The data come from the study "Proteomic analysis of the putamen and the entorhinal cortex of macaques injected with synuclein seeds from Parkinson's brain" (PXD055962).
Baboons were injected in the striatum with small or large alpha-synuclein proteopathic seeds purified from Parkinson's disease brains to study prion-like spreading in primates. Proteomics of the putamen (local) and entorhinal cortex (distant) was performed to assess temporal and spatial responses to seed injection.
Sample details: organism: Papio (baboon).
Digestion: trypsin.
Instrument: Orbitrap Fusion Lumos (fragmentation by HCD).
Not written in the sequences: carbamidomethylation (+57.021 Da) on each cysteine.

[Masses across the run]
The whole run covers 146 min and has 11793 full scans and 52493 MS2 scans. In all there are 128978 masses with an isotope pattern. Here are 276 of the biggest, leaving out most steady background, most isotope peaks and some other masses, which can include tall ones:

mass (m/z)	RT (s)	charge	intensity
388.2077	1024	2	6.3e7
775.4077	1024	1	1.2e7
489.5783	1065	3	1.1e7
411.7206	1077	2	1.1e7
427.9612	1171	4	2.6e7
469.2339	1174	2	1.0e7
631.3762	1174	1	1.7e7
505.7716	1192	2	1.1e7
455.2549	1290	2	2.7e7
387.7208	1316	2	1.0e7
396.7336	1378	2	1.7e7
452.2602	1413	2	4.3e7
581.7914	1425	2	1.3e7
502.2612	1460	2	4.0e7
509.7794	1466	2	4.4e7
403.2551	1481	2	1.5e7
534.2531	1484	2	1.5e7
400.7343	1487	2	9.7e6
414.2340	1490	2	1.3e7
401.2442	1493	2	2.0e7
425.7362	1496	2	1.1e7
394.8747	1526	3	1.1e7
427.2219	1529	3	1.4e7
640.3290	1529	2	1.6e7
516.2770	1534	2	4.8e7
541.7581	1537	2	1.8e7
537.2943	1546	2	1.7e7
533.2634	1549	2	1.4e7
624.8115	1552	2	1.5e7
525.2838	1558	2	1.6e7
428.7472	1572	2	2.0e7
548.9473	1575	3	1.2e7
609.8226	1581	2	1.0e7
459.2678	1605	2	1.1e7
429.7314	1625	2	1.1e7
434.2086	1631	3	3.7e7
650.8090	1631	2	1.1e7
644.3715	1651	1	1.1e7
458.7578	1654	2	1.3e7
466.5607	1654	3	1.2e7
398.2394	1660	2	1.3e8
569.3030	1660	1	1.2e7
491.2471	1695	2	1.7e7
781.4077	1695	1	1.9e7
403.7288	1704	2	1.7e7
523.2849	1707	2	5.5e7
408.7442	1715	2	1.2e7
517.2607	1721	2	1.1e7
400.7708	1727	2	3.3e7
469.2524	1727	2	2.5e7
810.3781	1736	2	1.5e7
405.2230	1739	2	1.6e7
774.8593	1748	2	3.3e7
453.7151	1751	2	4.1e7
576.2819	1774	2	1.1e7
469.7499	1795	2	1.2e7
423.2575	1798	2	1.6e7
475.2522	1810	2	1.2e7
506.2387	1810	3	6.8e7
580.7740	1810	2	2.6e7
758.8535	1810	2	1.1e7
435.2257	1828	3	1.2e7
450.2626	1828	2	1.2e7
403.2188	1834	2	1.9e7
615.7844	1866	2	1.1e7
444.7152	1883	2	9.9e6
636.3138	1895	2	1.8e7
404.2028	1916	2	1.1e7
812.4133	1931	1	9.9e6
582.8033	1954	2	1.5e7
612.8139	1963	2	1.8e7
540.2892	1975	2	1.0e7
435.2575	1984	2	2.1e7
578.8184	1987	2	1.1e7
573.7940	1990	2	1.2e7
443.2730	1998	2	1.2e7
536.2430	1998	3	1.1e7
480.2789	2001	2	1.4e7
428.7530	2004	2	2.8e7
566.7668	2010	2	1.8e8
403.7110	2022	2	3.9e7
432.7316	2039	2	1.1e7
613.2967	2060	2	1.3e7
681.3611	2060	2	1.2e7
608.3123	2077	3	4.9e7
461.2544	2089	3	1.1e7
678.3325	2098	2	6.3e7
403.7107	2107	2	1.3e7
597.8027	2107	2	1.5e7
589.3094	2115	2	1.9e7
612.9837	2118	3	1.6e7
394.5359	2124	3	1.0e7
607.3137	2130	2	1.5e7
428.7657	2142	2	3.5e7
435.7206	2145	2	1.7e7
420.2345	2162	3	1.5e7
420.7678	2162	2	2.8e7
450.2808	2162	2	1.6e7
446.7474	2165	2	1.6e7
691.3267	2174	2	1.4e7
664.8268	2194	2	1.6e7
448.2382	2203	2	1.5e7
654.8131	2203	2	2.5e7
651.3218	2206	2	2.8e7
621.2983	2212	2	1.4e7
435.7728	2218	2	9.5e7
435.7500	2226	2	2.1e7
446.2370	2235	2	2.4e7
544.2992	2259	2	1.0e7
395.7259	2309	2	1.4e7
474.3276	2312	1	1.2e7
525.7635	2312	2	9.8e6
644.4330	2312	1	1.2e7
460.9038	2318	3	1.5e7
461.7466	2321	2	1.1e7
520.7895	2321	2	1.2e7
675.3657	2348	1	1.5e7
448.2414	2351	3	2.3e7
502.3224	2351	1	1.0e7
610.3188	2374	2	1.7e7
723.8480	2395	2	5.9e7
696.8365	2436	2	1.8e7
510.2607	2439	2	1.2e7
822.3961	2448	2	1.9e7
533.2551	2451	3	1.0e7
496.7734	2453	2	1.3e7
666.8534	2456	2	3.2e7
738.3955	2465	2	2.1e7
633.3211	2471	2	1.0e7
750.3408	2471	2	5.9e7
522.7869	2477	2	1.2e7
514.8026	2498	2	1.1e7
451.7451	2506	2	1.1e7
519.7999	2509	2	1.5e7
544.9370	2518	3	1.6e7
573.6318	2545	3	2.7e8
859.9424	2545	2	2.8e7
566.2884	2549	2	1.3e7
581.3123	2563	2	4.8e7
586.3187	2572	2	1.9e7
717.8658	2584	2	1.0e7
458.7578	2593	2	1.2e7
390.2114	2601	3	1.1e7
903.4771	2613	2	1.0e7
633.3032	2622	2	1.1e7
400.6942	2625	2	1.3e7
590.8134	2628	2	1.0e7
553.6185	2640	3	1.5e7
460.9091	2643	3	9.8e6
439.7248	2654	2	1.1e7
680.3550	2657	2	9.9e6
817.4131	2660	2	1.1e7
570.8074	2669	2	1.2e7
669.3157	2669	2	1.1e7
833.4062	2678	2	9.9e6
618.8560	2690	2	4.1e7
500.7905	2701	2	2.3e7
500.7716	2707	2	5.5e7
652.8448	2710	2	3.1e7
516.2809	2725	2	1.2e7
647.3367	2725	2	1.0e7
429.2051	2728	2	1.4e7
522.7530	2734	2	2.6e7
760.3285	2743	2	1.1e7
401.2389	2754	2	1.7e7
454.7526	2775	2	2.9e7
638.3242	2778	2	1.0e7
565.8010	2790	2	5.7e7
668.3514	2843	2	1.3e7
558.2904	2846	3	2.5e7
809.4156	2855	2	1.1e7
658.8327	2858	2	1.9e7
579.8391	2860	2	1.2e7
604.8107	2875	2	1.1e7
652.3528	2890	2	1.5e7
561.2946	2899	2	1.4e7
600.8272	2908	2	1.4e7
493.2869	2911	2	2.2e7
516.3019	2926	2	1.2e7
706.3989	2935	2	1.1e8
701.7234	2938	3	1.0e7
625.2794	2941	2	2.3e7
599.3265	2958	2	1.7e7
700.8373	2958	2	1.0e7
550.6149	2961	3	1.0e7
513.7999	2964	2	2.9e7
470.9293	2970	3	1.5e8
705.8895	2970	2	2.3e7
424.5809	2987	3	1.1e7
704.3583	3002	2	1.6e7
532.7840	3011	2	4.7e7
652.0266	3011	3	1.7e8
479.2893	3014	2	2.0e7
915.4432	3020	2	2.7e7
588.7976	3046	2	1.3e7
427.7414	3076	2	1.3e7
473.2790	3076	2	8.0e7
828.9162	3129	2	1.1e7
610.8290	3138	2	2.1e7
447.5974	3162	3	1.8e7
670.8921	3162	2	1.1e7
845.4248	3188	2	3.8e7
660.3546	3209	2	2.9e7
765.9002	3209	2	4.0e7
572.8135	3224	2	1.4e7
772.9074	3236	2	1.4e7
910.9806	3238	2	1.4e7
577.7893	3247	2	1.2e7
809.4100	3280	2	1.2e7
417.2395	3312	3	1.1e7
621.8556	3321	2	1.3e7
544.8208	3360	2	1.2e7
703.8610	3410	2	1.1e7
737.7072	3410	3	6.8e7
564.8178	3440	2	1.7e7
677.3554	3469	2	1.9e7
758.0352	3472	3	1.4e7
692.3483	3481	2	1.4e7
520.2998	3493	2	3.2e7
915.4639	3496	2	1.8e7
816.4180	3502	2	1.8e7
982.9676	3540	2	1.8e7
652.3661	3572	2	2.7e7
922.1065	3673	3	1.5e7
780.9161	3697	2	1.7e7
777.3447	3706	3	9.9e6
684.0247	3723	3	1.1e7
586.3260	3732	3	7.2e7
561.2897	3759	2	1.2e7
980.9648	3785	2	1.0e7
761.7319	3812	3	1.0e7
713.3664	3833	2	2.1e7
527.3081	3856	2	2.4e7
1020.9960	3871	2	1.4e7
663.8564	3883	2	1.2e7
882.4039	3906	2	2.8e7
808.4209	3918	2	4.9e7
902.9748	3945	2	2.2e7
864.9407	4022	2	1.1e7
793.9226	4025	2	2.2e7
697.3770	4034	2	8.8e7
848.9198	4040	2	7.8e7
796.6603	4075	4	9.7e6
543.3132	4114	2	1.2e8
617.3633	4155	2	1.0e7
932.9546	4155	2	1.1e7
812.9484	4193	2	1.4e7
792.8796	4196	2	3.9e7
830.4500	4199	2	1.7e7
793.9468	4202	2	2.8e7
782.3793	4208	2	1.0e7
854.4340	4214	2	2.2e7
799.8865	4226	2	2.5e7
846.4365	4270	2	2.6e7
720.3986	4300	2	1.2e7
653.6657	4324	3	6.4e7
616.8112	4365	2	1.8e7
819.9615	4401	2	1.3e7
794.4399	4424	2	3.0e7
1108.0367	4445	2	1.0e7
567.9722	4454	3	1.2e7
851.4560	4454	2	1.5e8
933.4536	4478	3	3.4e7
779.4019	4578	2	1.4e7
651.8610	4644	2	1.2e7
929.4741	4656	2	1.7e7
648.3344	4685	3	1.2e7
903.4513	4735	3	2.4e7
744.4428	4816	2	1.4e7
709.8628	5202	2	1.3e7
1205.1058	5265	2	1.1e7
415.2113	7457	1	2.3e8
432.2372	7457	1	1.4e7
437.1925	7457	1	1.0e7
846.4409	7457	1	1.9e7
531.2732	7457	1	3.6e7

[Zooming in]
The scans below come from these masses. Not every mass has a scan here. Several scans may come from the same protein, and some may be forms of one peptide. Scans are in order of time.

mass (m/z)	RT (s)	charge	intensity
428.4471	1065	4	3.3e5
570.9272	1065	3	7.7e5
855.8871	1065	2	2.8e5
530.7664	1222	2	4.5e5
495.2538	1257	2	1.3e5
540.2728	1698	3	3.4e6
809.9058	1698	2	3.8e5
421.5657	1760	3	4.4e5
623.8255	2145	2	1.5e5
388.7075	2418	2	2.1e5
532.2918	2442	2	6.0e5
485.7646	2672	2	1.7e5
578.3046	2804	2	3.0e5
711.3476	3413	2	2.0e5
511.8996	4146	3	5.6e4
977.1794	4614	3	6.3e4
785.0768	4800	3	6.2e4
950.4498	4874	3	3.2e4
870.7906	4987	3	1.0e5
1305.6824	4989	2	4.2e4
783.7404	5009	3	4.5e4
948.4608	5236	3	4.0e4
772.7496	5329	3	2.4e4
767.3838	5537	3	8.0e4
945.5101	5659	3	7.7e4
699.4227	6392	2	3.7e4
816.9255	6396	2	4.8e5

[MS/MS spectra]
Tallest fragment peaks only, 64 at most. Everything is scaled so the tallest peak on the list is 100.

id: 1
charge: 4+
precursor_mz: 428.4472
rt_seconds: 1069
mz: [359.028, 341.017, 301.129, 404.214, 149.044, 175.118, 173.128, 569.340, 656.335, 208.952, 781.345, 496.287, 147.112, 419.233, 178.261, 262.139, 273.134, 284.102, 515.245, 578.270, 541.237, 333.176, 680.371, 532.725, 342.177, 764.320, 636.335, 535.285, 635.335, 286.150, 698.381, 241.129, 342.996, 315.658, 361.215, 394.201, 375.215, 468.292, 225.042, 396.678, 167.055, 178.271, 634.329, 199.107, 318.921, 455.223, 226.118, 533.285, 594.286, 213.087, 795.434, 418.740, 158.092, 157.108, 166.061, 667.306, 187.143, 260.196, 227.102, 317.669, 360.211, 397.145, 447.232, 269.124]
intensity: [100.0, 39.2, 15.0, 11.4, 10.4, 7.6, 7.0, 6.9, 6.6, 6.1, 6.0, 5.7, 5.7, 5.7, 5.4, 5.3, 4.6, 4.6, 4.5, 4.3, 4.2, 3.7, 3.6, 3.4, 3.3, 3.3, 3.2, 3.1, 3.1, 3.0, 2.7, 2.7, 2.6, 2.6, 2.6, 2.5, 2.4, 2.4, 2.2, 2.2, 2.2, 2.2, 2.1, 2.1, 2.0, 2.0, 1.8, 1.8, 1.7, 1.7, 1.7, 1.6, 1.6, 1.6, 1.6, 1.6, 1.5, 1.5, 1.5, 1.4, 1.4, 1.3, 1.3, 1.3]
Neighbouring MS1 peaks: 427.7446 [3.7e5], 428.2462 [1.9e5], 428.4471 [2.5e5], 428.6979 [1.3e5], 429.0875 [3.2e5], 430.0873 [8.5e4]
What each peak is: y1 147.112; y2 262.139; a2 273.134; b2 301.129; y6^2 315.658; y3 333.176; y4 404.214; y5-18 515.245; b9-17^2 532.725; b9^2 541.237
Ranked matches:
  YHPDKNPDNPEAADK	90%
From: DnaJ homolog subfamily C member 5 (DNAJC5, A0A8I5NWX5, Papio anubis)

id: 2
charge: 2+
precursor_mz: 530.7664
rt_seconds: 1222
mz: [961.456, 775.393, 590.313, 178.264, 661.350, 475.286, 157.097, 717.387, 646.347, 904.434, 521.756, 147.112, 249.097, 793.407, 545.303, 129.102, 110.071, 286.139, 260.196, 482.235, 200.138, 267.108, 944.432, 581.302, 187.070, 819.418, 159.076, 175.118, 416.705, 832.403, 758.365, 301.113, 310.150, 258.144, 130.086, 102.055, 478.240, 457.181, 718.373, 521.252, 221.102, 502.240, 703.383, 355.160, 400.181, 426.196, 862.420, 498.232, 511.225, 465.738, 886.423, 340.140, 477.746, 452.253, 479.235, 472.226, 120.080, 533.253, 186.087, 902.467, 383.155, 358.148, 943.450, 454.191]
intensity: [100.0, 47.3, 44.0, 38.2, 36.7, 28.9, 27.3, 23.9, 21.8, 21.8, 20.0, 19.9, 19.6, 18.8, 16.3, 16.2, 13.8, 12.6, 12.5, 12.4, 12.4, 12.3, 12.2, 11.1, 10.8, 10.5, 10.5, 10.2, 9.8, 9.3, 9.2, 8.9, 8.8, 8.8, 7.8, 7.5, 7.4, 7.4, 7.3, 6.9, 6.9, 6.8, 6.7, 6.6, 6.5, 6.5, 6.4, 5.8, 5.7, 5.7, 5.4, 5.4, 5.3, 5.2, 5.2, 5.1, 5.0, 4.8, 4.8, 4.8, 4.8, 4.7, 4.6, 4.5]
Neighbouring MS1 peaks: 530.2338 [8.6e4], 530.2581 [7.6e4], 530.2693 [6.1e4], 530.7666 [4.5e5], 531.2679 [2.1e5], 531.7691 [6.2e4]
What each peak is: imm(E) 102.055; a2 129.102; y1-17 130.086; y1 147.112; b2 157.097; int. GE-28 159.076; int. NA 186.087; int. GE 187.070; a3 258.144; y2 260.196; b3 286.139; int. GEN 301.113; b4-17 383.155; b4 400.181; b5-17 454.191; y9-18^2 472.226; y4 475.286; precursor-18^2 521.756; y5 590.313; y6 661.350; y7-17 758.365; y7 775.393; y8-18 886.423; y8 904.434; y9-18 943.450; y9-17 944.432; y9 961.456
Ranked matches:
  VGENADSQIK	99%
From: Histone H1.0 (H1-0, A0A096MKX1, Papio anubis)

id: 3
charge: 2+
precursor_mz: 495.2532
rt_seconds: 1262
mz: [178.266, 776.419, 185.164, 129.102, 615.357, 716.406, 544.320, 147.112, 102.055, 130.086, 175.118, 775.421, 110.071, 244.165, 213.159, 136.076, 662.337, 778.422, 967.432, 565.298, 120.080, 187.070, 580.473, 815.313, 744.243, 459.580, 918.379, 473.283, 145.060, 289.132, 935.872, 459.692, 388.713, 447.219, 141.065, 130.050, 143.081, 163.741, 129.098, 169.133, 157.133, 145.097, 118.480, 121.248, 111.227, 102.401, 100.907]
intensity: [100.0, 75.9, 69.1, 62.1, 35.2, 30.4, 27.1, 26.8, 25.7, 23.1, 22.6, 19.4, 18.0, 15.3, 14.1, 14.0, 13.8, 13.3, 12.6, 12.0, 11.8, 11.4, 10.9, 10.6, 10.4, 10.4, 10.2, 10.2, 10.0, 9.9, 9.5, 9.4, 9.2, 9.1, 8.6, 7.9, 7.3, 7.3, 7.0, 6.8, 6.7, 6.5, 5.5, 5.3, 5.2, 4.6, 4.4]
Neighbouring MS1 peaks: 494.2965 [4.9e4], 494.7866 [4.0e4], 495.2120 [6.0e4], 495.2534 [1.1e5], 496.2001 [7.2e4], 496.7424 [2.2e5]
What each peak is: imm(E) 102.055; b2 145.060; y1 175.118; y4 473.283; y5 544.320; y6 615.357; y7 716.406
Ranked matches:
  SGETAANIAR	99%
From: Adhesion G protein-coupled receptor L3 (ADGRL3, A0A2I3MY58, Papio anubis)

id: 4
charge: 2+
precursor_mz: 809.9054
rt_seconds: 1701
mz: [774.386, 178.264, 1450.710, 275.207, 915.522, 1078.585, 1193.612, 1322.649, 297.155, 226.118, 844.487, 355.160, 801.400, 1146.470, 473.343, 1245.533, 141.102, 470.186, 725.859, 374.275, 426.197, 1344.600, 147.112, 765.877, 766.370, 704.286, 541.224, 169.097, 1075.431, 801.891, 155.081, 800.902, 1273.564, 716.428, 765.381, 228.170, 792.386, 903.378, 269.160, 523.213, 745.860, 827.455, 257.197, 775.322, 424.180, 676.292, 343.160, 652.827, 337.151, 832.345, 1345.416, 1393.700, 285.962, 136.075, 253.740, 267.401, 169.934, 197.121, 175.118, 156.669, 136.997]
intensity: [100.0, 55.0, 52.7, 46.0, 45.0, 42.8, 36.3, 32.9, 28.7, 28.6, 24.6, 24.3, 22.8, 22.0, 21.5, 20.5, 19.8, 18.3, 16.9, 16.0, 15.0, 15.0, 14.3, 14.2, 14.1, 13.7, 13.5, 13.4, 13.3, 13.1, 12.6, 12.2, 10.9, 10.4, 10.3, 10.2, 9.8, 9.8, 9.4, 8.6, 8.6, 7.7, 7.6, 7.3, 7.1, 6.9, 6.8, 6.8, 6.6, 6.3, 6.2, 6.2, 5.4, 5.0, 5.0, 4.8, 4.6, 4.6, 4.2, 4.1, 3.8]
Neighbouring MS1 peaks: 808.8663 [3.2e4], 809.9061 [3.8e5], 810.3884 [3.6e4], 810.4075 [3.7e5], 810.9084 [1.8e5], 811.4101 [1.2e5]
What each peak is: imm(Y) 136.075; a2 141.102; y1 147.112; int. PG 155.081; b2 169.097; b3 226.118; int. VK 228.170; y2-18 257.197; a4 269.160; y2 275.207; b4 297.155; int. QDV 343.160; int. PGAE 355.160; y3 374.275; b5 426.197; int. PGAED 470.186; y4 473.343; b6-18 523.213; b6 541.224; y11-18^2 652.827; a7 676.292; b7 704.286; y6 716.428; y13^2 725.859; y14-18^2 765.381; y14-17^2 765.877; y14^2 774.386; b8 775.322; precursor-18^2 800.902; precursor-18^2 iso1 801.400; y7-17 827.455; y7 844.487; b9 903.378; y8 915.522; y9 1078.585; b11 1146.470; y10 1193.612; b12 1245.533; y11 1322.649; b13 1344.600; y12 1393.700; y13 1450.710
Ranked matches:
  APGAEDYAQQDVVKK	99%
From: 2',3'-cyclic-nucleotide 3'-phosphodiesterase (CNP, A0A096P5R1, Papio anubis)

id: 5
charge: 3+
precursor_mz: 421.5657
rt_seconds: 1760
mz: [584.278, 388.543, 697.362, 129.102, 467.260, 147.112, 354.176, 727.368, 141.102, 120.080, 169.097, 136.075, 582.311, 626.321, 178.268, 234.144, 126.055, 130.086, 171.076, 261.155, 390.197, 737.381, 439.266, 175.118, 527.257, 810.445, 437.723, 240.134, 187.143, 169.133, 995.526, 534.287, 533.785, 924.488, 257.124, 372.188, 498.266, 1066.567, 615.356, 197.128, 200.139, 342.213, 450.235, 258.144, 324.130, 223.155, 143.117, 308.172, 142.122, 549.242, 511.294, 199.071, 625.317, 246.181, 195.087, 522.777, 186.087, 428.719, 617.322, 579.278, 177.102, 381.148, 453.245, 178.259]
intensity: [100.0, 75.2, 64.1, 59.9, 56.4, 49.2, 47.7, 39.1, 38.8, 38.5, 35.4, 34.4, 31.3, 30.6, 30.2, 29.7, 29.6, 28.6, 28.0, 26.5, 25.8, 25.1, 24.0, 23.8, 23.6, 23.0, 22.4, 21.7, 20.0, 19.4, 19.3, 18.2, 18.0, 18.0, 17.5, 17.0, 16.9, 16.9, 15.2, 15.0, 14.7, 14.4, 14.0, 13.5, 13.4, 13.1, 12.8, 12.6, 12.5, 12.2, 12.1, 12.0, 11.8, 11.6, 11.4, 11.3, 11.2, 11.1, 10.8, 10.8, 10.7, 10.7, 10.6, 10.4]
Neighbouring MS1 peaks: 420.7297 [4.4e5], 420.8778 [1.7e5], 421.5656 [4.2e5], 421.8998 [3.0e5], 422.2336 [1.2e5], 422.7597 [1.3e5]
What each peak is: y1-18 129.102; y1-17 130.086; y1 147.112; a2 169.133; b2 197.128; int. PAA 240.134; int. AAN 257.124; y2 261.155; int. LGH 308.172; int. GHE 324.130; int. PAAN 354.176; y3-18 372.188; int. HEN 381.148; y11^3 388.543; y3 390.197; b5 453.245; int. PAANI 467.260; y9^2 498.266; y4 527.257; y10^2 533.785; y10^2 iso1 534.287; y11^2 582.311; y5 584.278; y6 697.362; y7 810.445; y8 924.488; y9 995.526; y10 1066.567
Ranked matches:
  VPAANILGHENK	99%
From: Isovaleryl-CoA dehydrogenase, mitochondrial (IVD, A0A096NTG2, Papio anubis)

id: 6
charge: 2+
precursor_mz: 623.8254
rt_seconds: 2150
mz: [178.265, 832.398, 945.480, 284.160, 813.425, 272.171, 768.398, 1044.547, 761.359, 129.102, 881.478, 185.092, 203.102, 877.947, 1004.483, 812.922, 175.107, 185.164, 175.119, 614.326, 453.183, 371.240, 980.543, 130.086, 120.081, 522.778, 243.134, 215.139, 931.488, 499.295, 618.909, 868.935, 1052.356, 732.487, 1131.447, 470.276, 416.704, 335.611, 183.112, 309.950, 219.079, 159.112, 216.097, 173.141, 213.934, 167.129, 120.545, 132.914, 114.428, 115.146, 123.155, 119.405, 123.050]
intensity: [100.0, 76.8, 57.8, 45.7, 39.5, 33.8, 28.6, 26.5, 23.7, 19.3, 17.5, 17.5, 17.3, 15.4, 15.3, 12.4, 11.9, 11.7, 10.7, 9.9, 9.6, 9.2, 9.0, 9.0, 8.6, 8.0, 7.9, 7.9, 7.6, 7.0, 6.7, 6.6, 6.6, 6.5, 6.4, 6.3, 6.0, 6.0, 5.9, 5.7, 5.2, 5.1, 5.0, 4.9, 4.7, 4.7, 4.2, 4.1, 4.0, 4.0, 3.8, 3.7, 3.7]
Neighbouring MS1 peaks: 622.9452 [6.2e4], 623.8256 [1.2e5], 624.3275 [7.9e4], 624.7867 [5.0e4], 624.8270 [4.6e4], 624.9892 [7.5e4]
What each peak is: a2 175.107; y1 175.119; b2-18 185.092; b2 203.102; int. AM[Oxidation] 219.079; y2 272.171; b3-18 284.160; y3 371.240; y7^2 416.704; y4 499.295; y9^2 522.778; y5 614.326; y6 761.359; y7-64 768.398; y7 832.398; y8-64 881.478; y8 945.480; y9 1044.547
Ranked matches:
  TTVLAM[Oxidation]DQVPR	99%
From: NAD(P) transhydrogenase, mitochondrial (NNT, A0A096MVZ3, Papio anubis)

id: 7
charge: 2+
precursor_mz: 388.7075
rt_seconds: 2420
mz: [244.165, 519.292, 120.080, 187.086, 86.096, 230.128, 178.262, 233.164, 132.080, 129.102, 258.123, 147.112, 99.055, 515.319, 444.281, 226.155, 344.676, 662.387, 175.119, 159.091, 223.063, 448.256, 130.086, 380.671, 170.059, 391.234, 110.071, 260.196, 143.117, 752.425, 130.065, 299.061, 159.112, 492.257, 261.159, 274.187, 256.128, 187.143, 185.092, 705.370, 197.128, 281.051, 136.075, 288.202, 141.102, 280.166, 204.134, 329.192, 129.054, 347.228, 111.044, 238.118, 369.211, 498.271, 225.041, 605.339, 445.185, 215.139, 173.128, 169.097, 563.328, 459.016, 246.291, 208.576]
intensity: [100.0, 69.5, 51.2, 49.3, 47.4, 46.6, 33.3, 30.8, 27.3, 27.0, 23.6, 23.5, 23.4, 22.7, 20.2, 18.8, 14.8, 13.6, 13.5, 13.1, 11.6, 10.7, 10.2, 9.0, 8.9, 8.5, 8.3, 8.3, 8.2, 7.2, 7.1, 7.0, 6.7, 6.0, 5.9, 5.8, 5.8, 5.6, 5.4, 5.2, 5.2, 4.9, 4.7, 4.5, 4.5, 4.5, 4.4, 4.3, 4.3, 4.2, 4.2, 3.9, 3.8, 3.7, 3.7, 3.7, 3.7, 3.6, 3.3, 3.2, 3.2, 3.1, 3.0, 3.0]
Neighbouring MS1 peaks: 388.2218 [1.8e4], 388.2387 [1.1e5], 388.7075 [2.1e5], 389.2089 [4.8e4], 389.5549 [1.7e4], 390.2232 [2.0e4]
What each peak is: imm(F) 120.080; y1-18 129.102; y1-17 130.086; y1 147.112; imm(W) 159.091; y2-18 226.155; a2 230.128; y2 244.165; b2 258.123; y6-17^2 344.676; y3 391.234; y4 448.256; y5 519.292; y6 705.370
Ranked matches:
  AWAGFPK	99%
From: D-3-phosphoglycerate dehydrogenase (PHGDH, A0A2I3MNG8, Papio anubis)

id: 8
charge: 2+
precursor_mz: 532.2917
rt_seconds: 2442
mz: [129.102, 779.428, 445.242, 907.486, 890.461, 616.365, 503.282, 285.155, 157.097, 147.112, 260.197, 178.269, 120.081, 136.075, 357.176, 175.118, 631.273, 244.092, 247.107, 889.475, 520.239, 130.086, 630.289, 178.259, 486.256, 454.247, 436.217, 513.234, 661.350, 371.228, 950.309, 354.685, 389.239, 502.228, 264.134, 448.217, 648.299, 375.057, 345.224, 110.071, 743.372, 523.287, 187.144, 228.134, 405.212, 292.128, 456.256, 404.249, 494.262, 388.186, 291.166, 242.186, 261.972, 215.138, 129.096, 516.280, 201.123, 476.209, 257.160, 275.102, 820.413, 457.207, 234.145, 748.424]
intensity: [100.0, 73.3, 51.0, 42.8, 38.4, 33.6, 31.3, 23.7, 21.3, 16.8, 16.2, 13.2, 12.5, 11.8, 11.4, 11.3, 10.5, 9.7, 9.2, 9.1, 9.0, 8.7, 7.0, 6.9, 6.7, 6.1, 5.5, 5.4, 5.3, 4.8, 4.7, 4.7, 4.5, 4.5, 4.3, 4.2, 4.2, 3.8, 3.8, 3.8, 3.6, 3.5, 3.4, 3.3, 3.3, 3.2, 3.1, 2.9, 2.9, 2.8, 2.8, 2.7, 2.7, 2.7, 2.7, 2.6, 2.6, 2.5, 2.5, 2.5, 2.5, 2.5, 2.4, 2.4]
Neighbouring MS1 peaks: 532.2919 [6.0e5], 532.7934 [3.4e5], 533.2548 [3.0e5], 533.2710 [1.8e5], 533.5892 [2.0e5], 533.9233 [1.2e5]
What each peak is: a2 129.102; y1-17 130.086; imm(Y) 136.075; y1 147.112; b2 157.097; int. VQ 228.134; y2-18 242.186; int. NE 244.092; a3 257.160; y2 260.197; int. QY-28 264.134; b3 285.155; int. QY 292.128; int. LNE 357.176; y3-18 371.228; y3 389.239; int. QYL 405.212; y7-18^2 445.242; b4 448.217; y7^2 454.247; y4-17 486.256; y4 503.282; int. YLNE 520.239; precursor-18^2 523.287; y5 616.365; y6 779.428; y7-18 889.475; y7-17 890.461; y7 907.486
Ranked matches:
  GVQYLNEIK	99%
From: Elongation factor 2 (EEF2, A0A0A0MUJ5, Papio anubis)

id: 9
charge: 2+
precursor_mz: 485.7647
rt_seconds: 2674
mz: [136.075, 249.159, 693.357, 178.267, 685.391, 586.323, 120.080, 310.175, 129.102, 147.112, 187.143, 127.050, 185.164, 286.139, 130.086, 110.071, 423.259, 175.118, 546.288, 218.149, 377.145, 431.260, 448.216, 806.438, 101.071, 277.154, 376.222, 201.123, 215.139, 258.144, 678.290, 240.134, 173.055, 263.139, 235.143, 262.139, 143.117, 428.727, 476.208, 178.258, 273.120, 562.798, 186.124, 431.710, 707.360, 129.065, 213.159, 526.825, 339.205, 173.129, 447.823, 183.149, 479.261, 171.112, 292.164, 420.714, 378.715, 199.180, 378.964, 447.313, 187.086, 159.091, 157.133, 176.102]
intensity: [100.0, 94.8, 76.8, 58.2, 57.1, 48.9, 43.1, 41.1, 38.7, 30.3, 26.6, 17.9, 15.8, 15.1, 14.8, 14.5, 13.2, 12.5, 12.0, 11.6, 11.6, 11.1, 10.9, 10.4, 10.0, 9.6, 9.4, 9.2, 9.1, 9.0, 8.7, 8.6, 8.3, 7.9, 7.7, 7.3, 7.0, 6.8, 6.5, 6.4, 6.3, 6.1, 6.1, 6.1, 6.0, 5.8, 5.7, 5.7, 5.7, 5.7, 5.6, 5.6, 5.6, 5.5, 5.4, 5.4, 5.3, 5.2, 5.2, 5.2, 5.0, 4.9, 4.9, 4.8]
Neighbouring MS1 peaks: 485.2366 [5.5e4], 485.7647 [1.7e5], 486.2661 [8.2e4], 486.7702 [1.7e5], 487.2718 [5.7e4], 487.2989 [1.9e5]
What each peak is: y1-18 129.102; y1-17 130.086; imm(Y) 136.075; y1 147.112; b2 173.055; a3 258.144; b3 286.139; y2-18 292.164; y2 310.175; int. IVY 376.222; y3 423.259; y4 586.323; y5 685.391
Ranked matches:
  GDIVYIYK	99%
From: Sorbin and SH3 domain containing 1 (SORBS1, A0A2I3M4U0, Papio anubis)

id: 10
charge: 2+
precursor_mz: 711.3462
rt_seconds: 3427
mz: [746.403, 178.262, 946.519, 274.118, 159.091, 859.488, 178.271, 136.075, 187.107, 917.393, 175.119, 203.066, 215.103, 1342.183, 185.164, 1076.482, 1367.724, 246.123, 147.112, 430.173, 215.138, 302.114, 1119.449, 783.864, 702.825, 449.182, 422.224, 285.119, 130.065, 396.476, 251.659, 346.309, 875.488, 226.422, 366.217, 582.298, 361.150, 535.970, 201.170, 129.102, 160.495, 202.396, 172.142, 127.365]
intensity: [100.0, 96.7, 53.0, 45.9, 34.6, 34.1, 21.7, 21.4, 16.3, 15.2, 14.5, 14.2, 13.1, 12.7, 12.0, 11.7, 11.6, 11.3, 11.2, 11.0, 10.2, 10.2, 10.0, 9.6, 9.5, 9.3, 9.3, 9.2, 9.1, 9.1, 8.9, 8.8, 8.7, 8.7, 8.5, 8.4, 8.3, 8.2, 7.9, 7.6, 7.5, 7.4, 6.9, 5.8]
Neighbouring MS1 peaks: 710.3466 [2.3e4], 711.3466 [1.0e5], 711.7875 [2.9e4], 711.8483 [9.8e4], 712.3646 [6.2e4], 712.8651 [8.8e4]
What each peak is: y1-18 129.102; y1 147.112; imm(W) 159.091; b2 203.066; int. SWS 361.150; y4 422.224; y7 746.403; y8 859.488; y9 946.519
Ranked matches:
  SDSWSLPNLSSTK	99%
From: Rabankyrin-5 (ANKFY1, A0A2I3NE33, Papio anubis)

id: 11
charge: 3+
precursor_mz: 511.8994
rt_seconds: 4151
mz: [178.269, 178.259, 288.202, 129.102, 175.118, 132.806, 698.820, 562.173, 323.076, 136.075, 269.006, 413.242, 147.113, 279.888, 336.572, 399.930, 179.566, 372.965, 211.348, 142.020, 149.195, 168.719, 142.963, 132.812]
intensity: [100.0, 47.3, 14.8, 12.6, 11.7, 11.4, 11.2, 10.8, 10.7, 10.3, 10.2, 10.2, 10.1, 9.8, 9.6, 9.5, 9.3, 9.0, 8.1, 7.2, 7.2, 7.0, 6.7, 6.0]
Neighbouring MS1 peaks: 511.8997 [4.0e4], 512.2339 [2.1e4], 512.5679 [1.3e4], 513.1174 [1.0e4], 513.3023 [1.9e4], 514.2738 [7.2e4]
What each peak is: nothing assigned
Ranked matches: unknown

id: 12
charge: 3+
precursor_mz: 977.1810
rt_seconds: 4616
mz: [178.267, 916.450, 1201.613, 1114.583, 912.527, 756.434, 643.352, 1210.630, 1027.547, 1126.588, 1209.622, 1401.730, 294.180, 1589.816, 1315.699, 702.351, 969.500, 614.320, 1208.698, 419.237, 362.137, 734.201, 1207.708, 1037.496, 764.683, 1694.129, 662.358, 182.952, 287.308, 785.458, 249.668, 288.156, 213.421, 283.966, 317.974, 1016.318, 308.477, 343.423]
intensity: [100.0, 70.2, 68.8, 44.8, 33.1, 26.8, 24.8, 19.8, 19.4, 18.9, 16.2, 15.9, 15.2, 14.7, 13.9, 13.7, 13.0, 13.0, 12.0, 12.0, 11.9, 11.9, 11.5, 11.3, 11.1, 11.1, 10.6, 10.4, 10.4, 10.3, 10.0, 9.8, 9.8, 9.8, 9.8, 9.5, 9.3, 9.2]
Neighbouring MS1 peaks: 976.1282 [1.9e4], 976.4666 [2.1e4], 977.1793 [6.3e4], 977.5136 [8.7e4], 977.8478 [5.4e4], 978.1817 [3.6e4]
What each peak is: int. SSL 288.156; b3 419.237; b11^2 614.320; y6 643.352; b6 702.351; y7 756.434; y9 912.527; b8 916.450; y10 1027.547; y11 1114.583; b10 1126.588; y12 1201.613; b11-18 1209.622; b11-18 iso1 1210.630; y14 1401.730; y16 1589.816
Ranked matches:
  YRVPADVDPLTITSSLSSDGVLTVNGPR	90%
From: Alpha-crystallin B chain (CRYAB, A0A2I3N502, Papio anubis)

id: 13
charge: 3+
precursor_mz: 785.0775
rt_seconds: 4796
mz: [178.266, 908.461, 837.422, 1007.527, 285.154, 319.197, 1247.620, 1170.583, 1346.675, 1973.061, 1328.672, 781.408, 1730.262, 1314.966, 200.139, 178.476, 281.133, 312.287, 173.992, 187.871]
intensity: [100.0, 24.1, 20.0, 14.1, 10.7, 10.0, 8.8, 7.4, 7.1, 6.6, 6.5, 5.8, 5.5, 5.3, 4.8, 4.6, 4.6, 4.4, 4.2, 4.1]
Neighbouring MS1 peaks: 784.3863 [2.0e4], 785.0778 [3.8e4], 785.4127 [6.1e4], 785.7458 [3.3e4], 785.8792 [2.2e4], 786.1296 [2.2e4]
What each peak is: b3 285.154; y3 319.197; y7 837.422; y8 908.461; y9 1007.527; b11 1247.620; b12-18 1328.672
Ranked matches:
  GVQYLNEIKDSVVAGFQWATK	90%
From: Elongation factor 2 (EEF2, A0A0A0MUJ5, Papio anubis)

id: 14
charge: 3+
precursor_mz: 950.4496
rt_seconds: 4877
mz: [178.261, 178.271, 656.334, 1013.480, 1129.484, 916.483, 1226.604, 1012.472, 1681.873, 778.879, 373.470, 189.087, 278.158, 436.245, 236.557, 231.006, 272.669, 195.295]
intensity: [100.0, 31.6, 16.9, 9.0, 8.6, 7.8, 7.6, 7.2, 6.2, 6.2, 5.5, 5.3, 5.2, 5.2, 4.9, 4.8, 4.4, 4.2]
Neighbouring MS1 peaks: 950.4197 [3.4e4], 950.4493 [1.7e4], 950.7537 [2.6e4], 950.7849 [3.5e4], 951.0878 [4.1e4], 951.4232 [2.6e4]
What each peak is: y2 278.158; y8 1012.472; y8 iso1 1013.480; b12 1129.484; y10 1226.604
Ranked matches:
  GYGLCHGAAGNAYAFLTLYNLTQDMK	60%
From: Glutathione S-transferase LANCL1 (LANCL1, A0A096MVE3, Papio anubis), if the peptide is right

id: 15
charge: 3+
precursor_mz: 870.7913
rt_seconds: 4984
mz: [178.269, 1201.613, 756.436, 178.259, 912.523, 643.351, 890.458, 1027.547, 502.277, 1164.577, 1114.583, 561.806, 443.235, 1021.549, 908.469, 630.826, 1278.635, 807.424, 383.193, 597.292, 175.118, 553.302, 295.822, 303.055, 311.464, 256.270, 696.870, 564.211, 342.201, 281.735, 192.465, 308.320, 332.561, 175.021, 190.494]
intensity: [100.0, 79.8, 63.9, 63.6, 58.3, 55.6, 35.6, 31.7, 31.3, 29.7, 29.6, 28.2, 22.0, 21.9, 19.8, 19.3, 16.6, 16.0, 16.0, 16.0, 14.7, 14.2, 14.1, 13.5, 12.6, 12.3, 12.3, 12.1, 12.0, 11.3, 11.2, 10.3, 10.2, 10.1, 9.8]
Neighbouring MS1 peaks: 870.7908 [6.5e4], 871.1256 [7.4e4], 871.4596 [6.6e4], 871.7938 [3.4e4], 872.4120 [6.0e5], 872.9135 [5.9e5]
Relative to scan 12, this peptide measures about 319.17 Da lighter. The peaks in common include scan 12's y6, y7, y9, y10, y11 and y12. Shifted by that mass: scan 12's b8 to 597.292 (b6 here), b10 to 807.424 (b8 here).
What each peak is: y1 175.118; b4 383.193; y4 443.235; b6 597.292; y6 643.351; y7 756.436; b8 807.424; b9-18 890.458; b9 908.469; y9 912.523; b10 1021.549; y10 1027.547; y11 1114.583; y12 1201.613
Ranked matches:
  VPADVDPLTITSSLSSDGVLTVNGPR	98%
From: Alpha-crystallin B chain (CRYAB, A0A2I3N502, Papio anubis)

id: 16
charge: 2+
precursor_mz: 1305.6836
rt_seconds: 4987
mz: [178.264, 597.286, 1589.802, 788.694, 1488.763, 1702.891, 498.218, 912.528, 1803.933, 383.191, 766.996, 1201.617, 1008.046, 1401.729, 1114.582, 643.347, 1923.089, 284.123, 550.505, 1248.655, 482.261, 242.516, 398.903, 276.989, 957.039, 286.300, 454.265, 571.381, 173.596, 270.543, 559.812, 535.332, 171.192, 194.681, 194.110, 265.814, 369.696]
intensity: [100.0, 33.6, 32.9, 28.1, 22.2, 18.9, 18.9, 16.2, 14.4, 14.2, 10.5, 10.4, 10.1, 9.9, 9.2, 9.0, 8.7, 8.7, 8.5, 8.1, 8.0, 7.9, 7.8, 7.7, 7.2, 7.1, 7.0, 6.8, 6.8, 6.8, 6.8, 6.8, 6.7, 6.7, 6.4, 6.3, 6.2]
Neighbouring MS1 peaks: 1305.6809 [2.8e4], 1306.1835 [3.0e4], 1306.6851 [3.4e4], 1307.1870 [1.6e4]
The same neutral mass as scan 15, at another charge and at about the same time. Recurring here: that scan's b4, b6, y6, y9, y11 and y12.
What each peak is: int. PAD 284.123; b4 383.191; a5 454.265; b5 482.261; int. PADVD 498.218; b6 597.286; y6 643.347; y9 912.528; y11 1114.582; y12 1201.617; y14 1401.729; y15 1488.763; y16 1589.802; y17 1702.891; y18 1803.933
Ranked matches:
  VPADVDPLTITSSLSSDGVLTVNGPR	90%
From: Alpha-crystallin B chain (CRYAB, A0A2I3N502, Papio anubis)

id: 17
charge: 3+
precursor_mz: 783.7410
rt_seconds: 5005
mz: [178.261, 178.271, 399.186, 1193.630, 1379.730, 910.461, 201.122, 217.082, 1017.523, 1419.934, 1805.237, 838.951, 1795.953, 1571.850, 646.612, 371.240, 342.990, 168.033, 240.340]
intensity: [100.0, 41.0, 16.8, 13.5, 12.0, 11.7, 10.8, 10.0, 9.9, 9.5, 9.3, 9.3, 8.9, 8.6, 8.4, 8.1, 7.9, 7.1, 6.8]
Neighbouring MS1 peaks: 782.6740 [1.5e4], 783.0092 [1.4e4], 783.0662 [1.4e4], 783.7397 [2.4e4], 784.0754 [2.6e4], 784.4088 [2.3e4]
What each peak is: nothing assigned
Ranked matches: none found

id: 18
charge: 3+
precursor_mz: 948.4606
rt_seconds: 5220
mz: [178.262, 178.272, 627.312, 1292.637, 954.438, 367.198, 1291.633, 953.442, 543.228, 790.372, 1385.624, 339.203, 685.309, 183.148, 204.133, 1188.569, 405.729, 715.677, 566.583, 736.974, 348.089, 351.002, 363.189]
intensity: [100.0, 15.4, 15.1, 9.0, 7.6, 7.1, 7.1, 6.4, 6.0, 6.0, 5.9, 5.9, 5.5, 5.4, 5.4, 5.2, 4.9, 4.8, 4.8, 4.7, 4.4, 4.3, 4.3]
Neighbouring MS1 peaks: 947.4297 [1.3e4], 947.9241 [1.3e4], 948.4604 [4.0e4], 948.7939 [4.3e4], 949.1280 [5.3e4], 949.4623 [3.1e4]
What each peak is: y2 204.133; y3 367.198; y5 627.312; y6 790.372; y7 953.442; y7 iso1 954.438; y10 1291.633; y10 iso1 1292.637
Ranked matches:
  IGNVEYFGLGNSPGFPLQYYPYYGK	90%
From: Sodium/potassium-transporting ATPase subunit beta (ATP1B1, A0A096MRZ6, Papio anubis)

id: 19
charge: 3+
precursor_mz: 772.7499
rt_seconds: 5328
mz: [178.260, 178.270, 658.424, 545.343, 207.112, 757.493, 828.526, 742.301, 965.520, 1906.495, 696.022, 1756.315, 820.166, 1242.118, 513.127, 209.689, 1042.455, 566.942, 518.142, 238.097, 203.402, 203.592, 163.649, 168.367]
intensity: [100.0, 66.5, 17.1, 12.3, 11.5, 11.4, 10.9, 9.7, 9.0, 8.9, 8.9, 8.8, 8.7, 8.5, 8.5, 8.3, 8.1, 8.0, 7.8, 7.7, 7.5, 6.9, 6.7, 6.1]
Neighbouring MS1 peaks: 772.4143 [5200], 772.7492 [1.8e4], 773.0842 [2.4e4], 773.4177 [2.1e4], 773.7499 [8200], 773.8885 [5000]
What each peak is: a2 207.112; y5 545.343; y6 658.424; y7 757.493; y8 828.526
Ranked matches:
  SFVPNMIGGASQADLAVLVISAR	60%
From: G1 to S phase transition 1 (GSPT1, A0A096NLR6, Papio anubis), if the peptide is right

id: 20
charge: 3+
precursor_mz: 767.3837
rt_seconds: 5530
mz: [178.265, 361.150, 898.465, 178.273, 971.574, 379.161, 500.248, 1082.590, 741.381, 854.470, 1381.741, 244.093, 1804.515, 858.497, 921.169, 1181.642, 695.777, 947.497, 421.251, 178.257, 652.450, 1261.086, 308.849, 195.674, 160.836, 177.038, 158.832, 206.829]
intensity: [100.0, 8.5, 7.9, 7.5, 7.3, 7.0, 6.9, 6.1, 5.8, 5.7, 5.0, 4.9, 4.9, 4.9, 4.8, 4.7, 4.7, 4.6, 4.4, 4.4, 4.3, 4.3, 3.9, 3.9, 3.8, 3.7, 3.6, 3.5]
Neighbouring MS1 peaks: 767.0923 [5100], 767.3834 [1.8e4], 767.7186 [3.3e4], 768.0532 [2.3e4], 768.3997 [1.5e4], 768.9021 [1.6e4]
What each peak is: b3 244.093; y4 500.248; y6 741.381; y7 854.470; y17^2 947.497; y9 1082.590; y10 1181.642; y12 1381.741
Ranked matches:
  ADGYVDNLAEAVDLLLQHTDK	90%
From: Phospholysine phosphohistidine inorganic pyrophosphate phosphatase (LHPP, A0A096NU58, Papio anubis)

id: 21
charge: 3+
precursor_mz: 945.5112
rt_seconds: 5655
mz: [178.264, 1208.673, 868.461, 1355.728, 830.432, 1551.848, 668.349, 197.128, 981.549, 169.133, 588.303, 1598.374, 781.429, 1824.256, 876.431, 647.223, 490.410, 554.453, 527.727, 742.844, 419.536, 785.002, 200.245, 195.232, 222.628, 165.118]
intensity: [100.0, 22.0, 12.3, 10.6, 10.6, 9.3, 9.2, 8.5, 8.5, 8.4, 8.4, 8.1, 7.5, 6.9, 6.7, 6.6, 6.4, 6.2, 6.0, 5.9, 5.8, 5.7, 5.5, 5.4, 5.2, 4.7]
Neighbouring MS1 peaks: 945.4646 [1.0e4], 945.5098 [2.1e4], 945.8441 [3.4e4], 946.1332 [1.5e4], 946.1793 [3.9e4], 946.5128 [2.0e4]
What each peak is: a2 169.133; b2 197.128; y5 668.349; y6 781.429; y7 868.461; y8 981.549; y11 1208.673; y12 1355.728; y14 1551.848
Ranked matches:
  VPIPWVSGTSASTPVFGGLLSLINEHR	90%
From: Tripeptidyl-peptidase 1 (TPP1, A0A096MQ92, Papio anubis)

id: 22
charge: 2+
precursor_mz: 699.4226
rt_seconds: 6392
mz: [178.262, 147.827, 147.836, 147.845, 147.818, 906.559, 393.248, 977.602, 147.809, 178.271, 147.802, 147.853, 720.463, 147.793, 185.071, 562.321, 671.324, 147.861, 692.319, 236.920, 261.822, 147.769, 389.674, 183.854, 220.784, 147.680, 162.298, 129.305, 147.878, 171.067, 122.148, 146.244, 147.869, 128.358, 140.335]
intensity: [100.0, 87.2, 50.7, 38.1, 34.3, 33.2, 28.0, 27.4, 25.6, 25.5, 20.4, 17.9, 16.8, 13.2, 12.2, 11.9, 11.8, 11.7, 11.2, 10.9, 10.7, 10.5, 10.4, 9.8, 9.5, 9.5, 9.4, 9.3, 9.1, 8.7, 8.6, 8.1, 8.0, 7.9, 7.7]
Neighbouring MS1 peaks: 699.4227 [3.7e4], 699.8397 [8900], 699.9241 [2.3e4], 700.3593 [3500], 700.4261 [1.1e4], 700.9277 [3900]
What each peak is: y6 720.463; y8 906.559; y9 977.602
Ranked matches:
  [Gln->pyro-Glu]-QPVIASVSLLIFK	90%
From: Enoyl-[acyl-carrier-protein] reductase, mitochondrial (MECR, A0A096MR18, Papio anubis)

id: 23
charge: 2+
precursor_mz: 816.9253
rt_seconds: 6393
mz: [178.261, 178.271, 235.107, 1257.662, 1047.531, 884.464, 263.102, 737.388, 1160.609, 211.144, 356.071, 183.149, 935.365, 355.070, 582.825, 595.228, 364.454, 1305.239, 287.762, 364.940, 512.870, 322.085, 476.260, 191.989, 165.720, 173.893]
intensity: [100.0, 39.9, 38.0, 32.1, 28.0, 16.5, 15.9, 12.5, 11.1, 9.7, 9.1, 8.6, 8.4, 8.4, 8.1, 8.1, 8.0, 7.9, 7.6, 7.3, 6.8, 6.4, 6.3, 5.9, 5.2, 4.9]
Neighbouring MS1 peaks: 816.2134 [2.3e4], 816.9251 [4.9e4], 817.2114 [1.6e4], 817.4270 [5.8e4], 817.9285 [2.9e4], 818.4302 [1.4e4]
What each peak is: a2 235.107; b2 263.102; y6 737.388; y7 884.464; y8 1047.531; y9 1160.609; y10 1257.662
Ranked matches:
  DFLPLYFGWFLSK	99%
From: 2',3'-cyclic-nucleotide 3'-phosphodiesterase (CNP, A0A096P5R1, Papio anubis)

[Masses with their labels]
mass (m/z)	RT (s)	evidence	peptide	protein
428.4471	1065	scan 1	YHPDKNPDNPEAADK	DNAJC5
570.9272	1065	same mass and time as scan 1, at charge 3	YHPDKNPDNPEAADK	DNAJC5
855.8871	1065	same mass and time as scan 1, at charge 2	YHPDKNPDNPEAADK	DNAJC5
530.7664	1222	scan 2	VGENADSQIK	H1-0
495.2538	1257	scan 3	SGETAANIAR	ADGRL3
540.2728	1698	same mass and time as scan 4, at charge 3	APGAEDYAQQDVVKK	CNP
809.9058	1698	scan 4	APGAEDYAQQDVVKK	CNP
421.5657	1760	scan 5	VPAANILGHENK	IVD
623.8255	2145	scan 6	TTVLAM[Oxidation]DQVPR	NNT
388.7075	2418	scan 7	AWAGFPK	PHGDH
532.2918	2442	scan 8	GVQYLNEIK	EEF2
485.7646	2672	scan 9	GDIVYIYK	SORBS1
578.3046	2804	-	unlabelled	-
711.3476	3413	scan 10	SDSWSLPNLSSTK	ANKFY1
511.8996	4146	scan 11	unlabelled	-
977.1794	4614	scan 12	YRVPADVDPLTITSSLSSDGVLTVNGPR	CRYAB
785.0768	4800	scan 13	GVQYLNEIKDSVVAGFQWATK	EEF2
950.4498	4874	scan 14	GYGLCHGAAGNAYAFLTLYNLTQDMK (uncertain)	LANCL1, if the peptide is right
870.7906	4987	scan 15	VPADVDPLTITSSLSSDGVLTVNGPR	CRYAB
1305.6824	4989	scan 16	VPADVDPLTITSSLSSDGVLTVNGPR	CRYAB
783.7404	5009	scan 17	unlabelled	-
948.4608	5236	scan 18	IGNVEYFGLGNSPGFPLQYYPYYGK	ATP1B1
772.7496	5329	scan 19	SFVPNMIGGASQADLAVLVISAR (uncertain)	GSPT1, if the peptide is right
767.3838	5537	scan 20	ADGYVDNLAEAVDLLLQHTDK	LHPP
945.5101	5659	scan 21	VPIPWVSGTSASTPVFGGLLSLINEHR	TPP1
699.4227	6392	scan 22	[Gln->pyro-Glu]-QPVIASVSLLIFK	MECR
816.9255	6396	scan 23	DFLPLYFGWFLSK	CNP

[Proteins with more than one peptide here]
- Scans 4 and 23: 2 peptides of 2',3'-cyclic-nucleotide 3'-phosphodiesterase (CNP, A0A096P5R1, Papio anubis). These scans cover residues 184-196 and 262-276 of its 421 residues.
- Scans 8 and 13: 2 peptides of Elongation factor 2 (EEF2, A0A0A0MUJ5, Papio anubis). These scans cover residues 668-688 of its 858 residues.
- Scans 12, 15 and 16: 2 peptides of Alpha-crystallin B chain (CRYAB, A0A2I3N502, Papio anubis). These scans cover residues 122-149 of its 175 residues.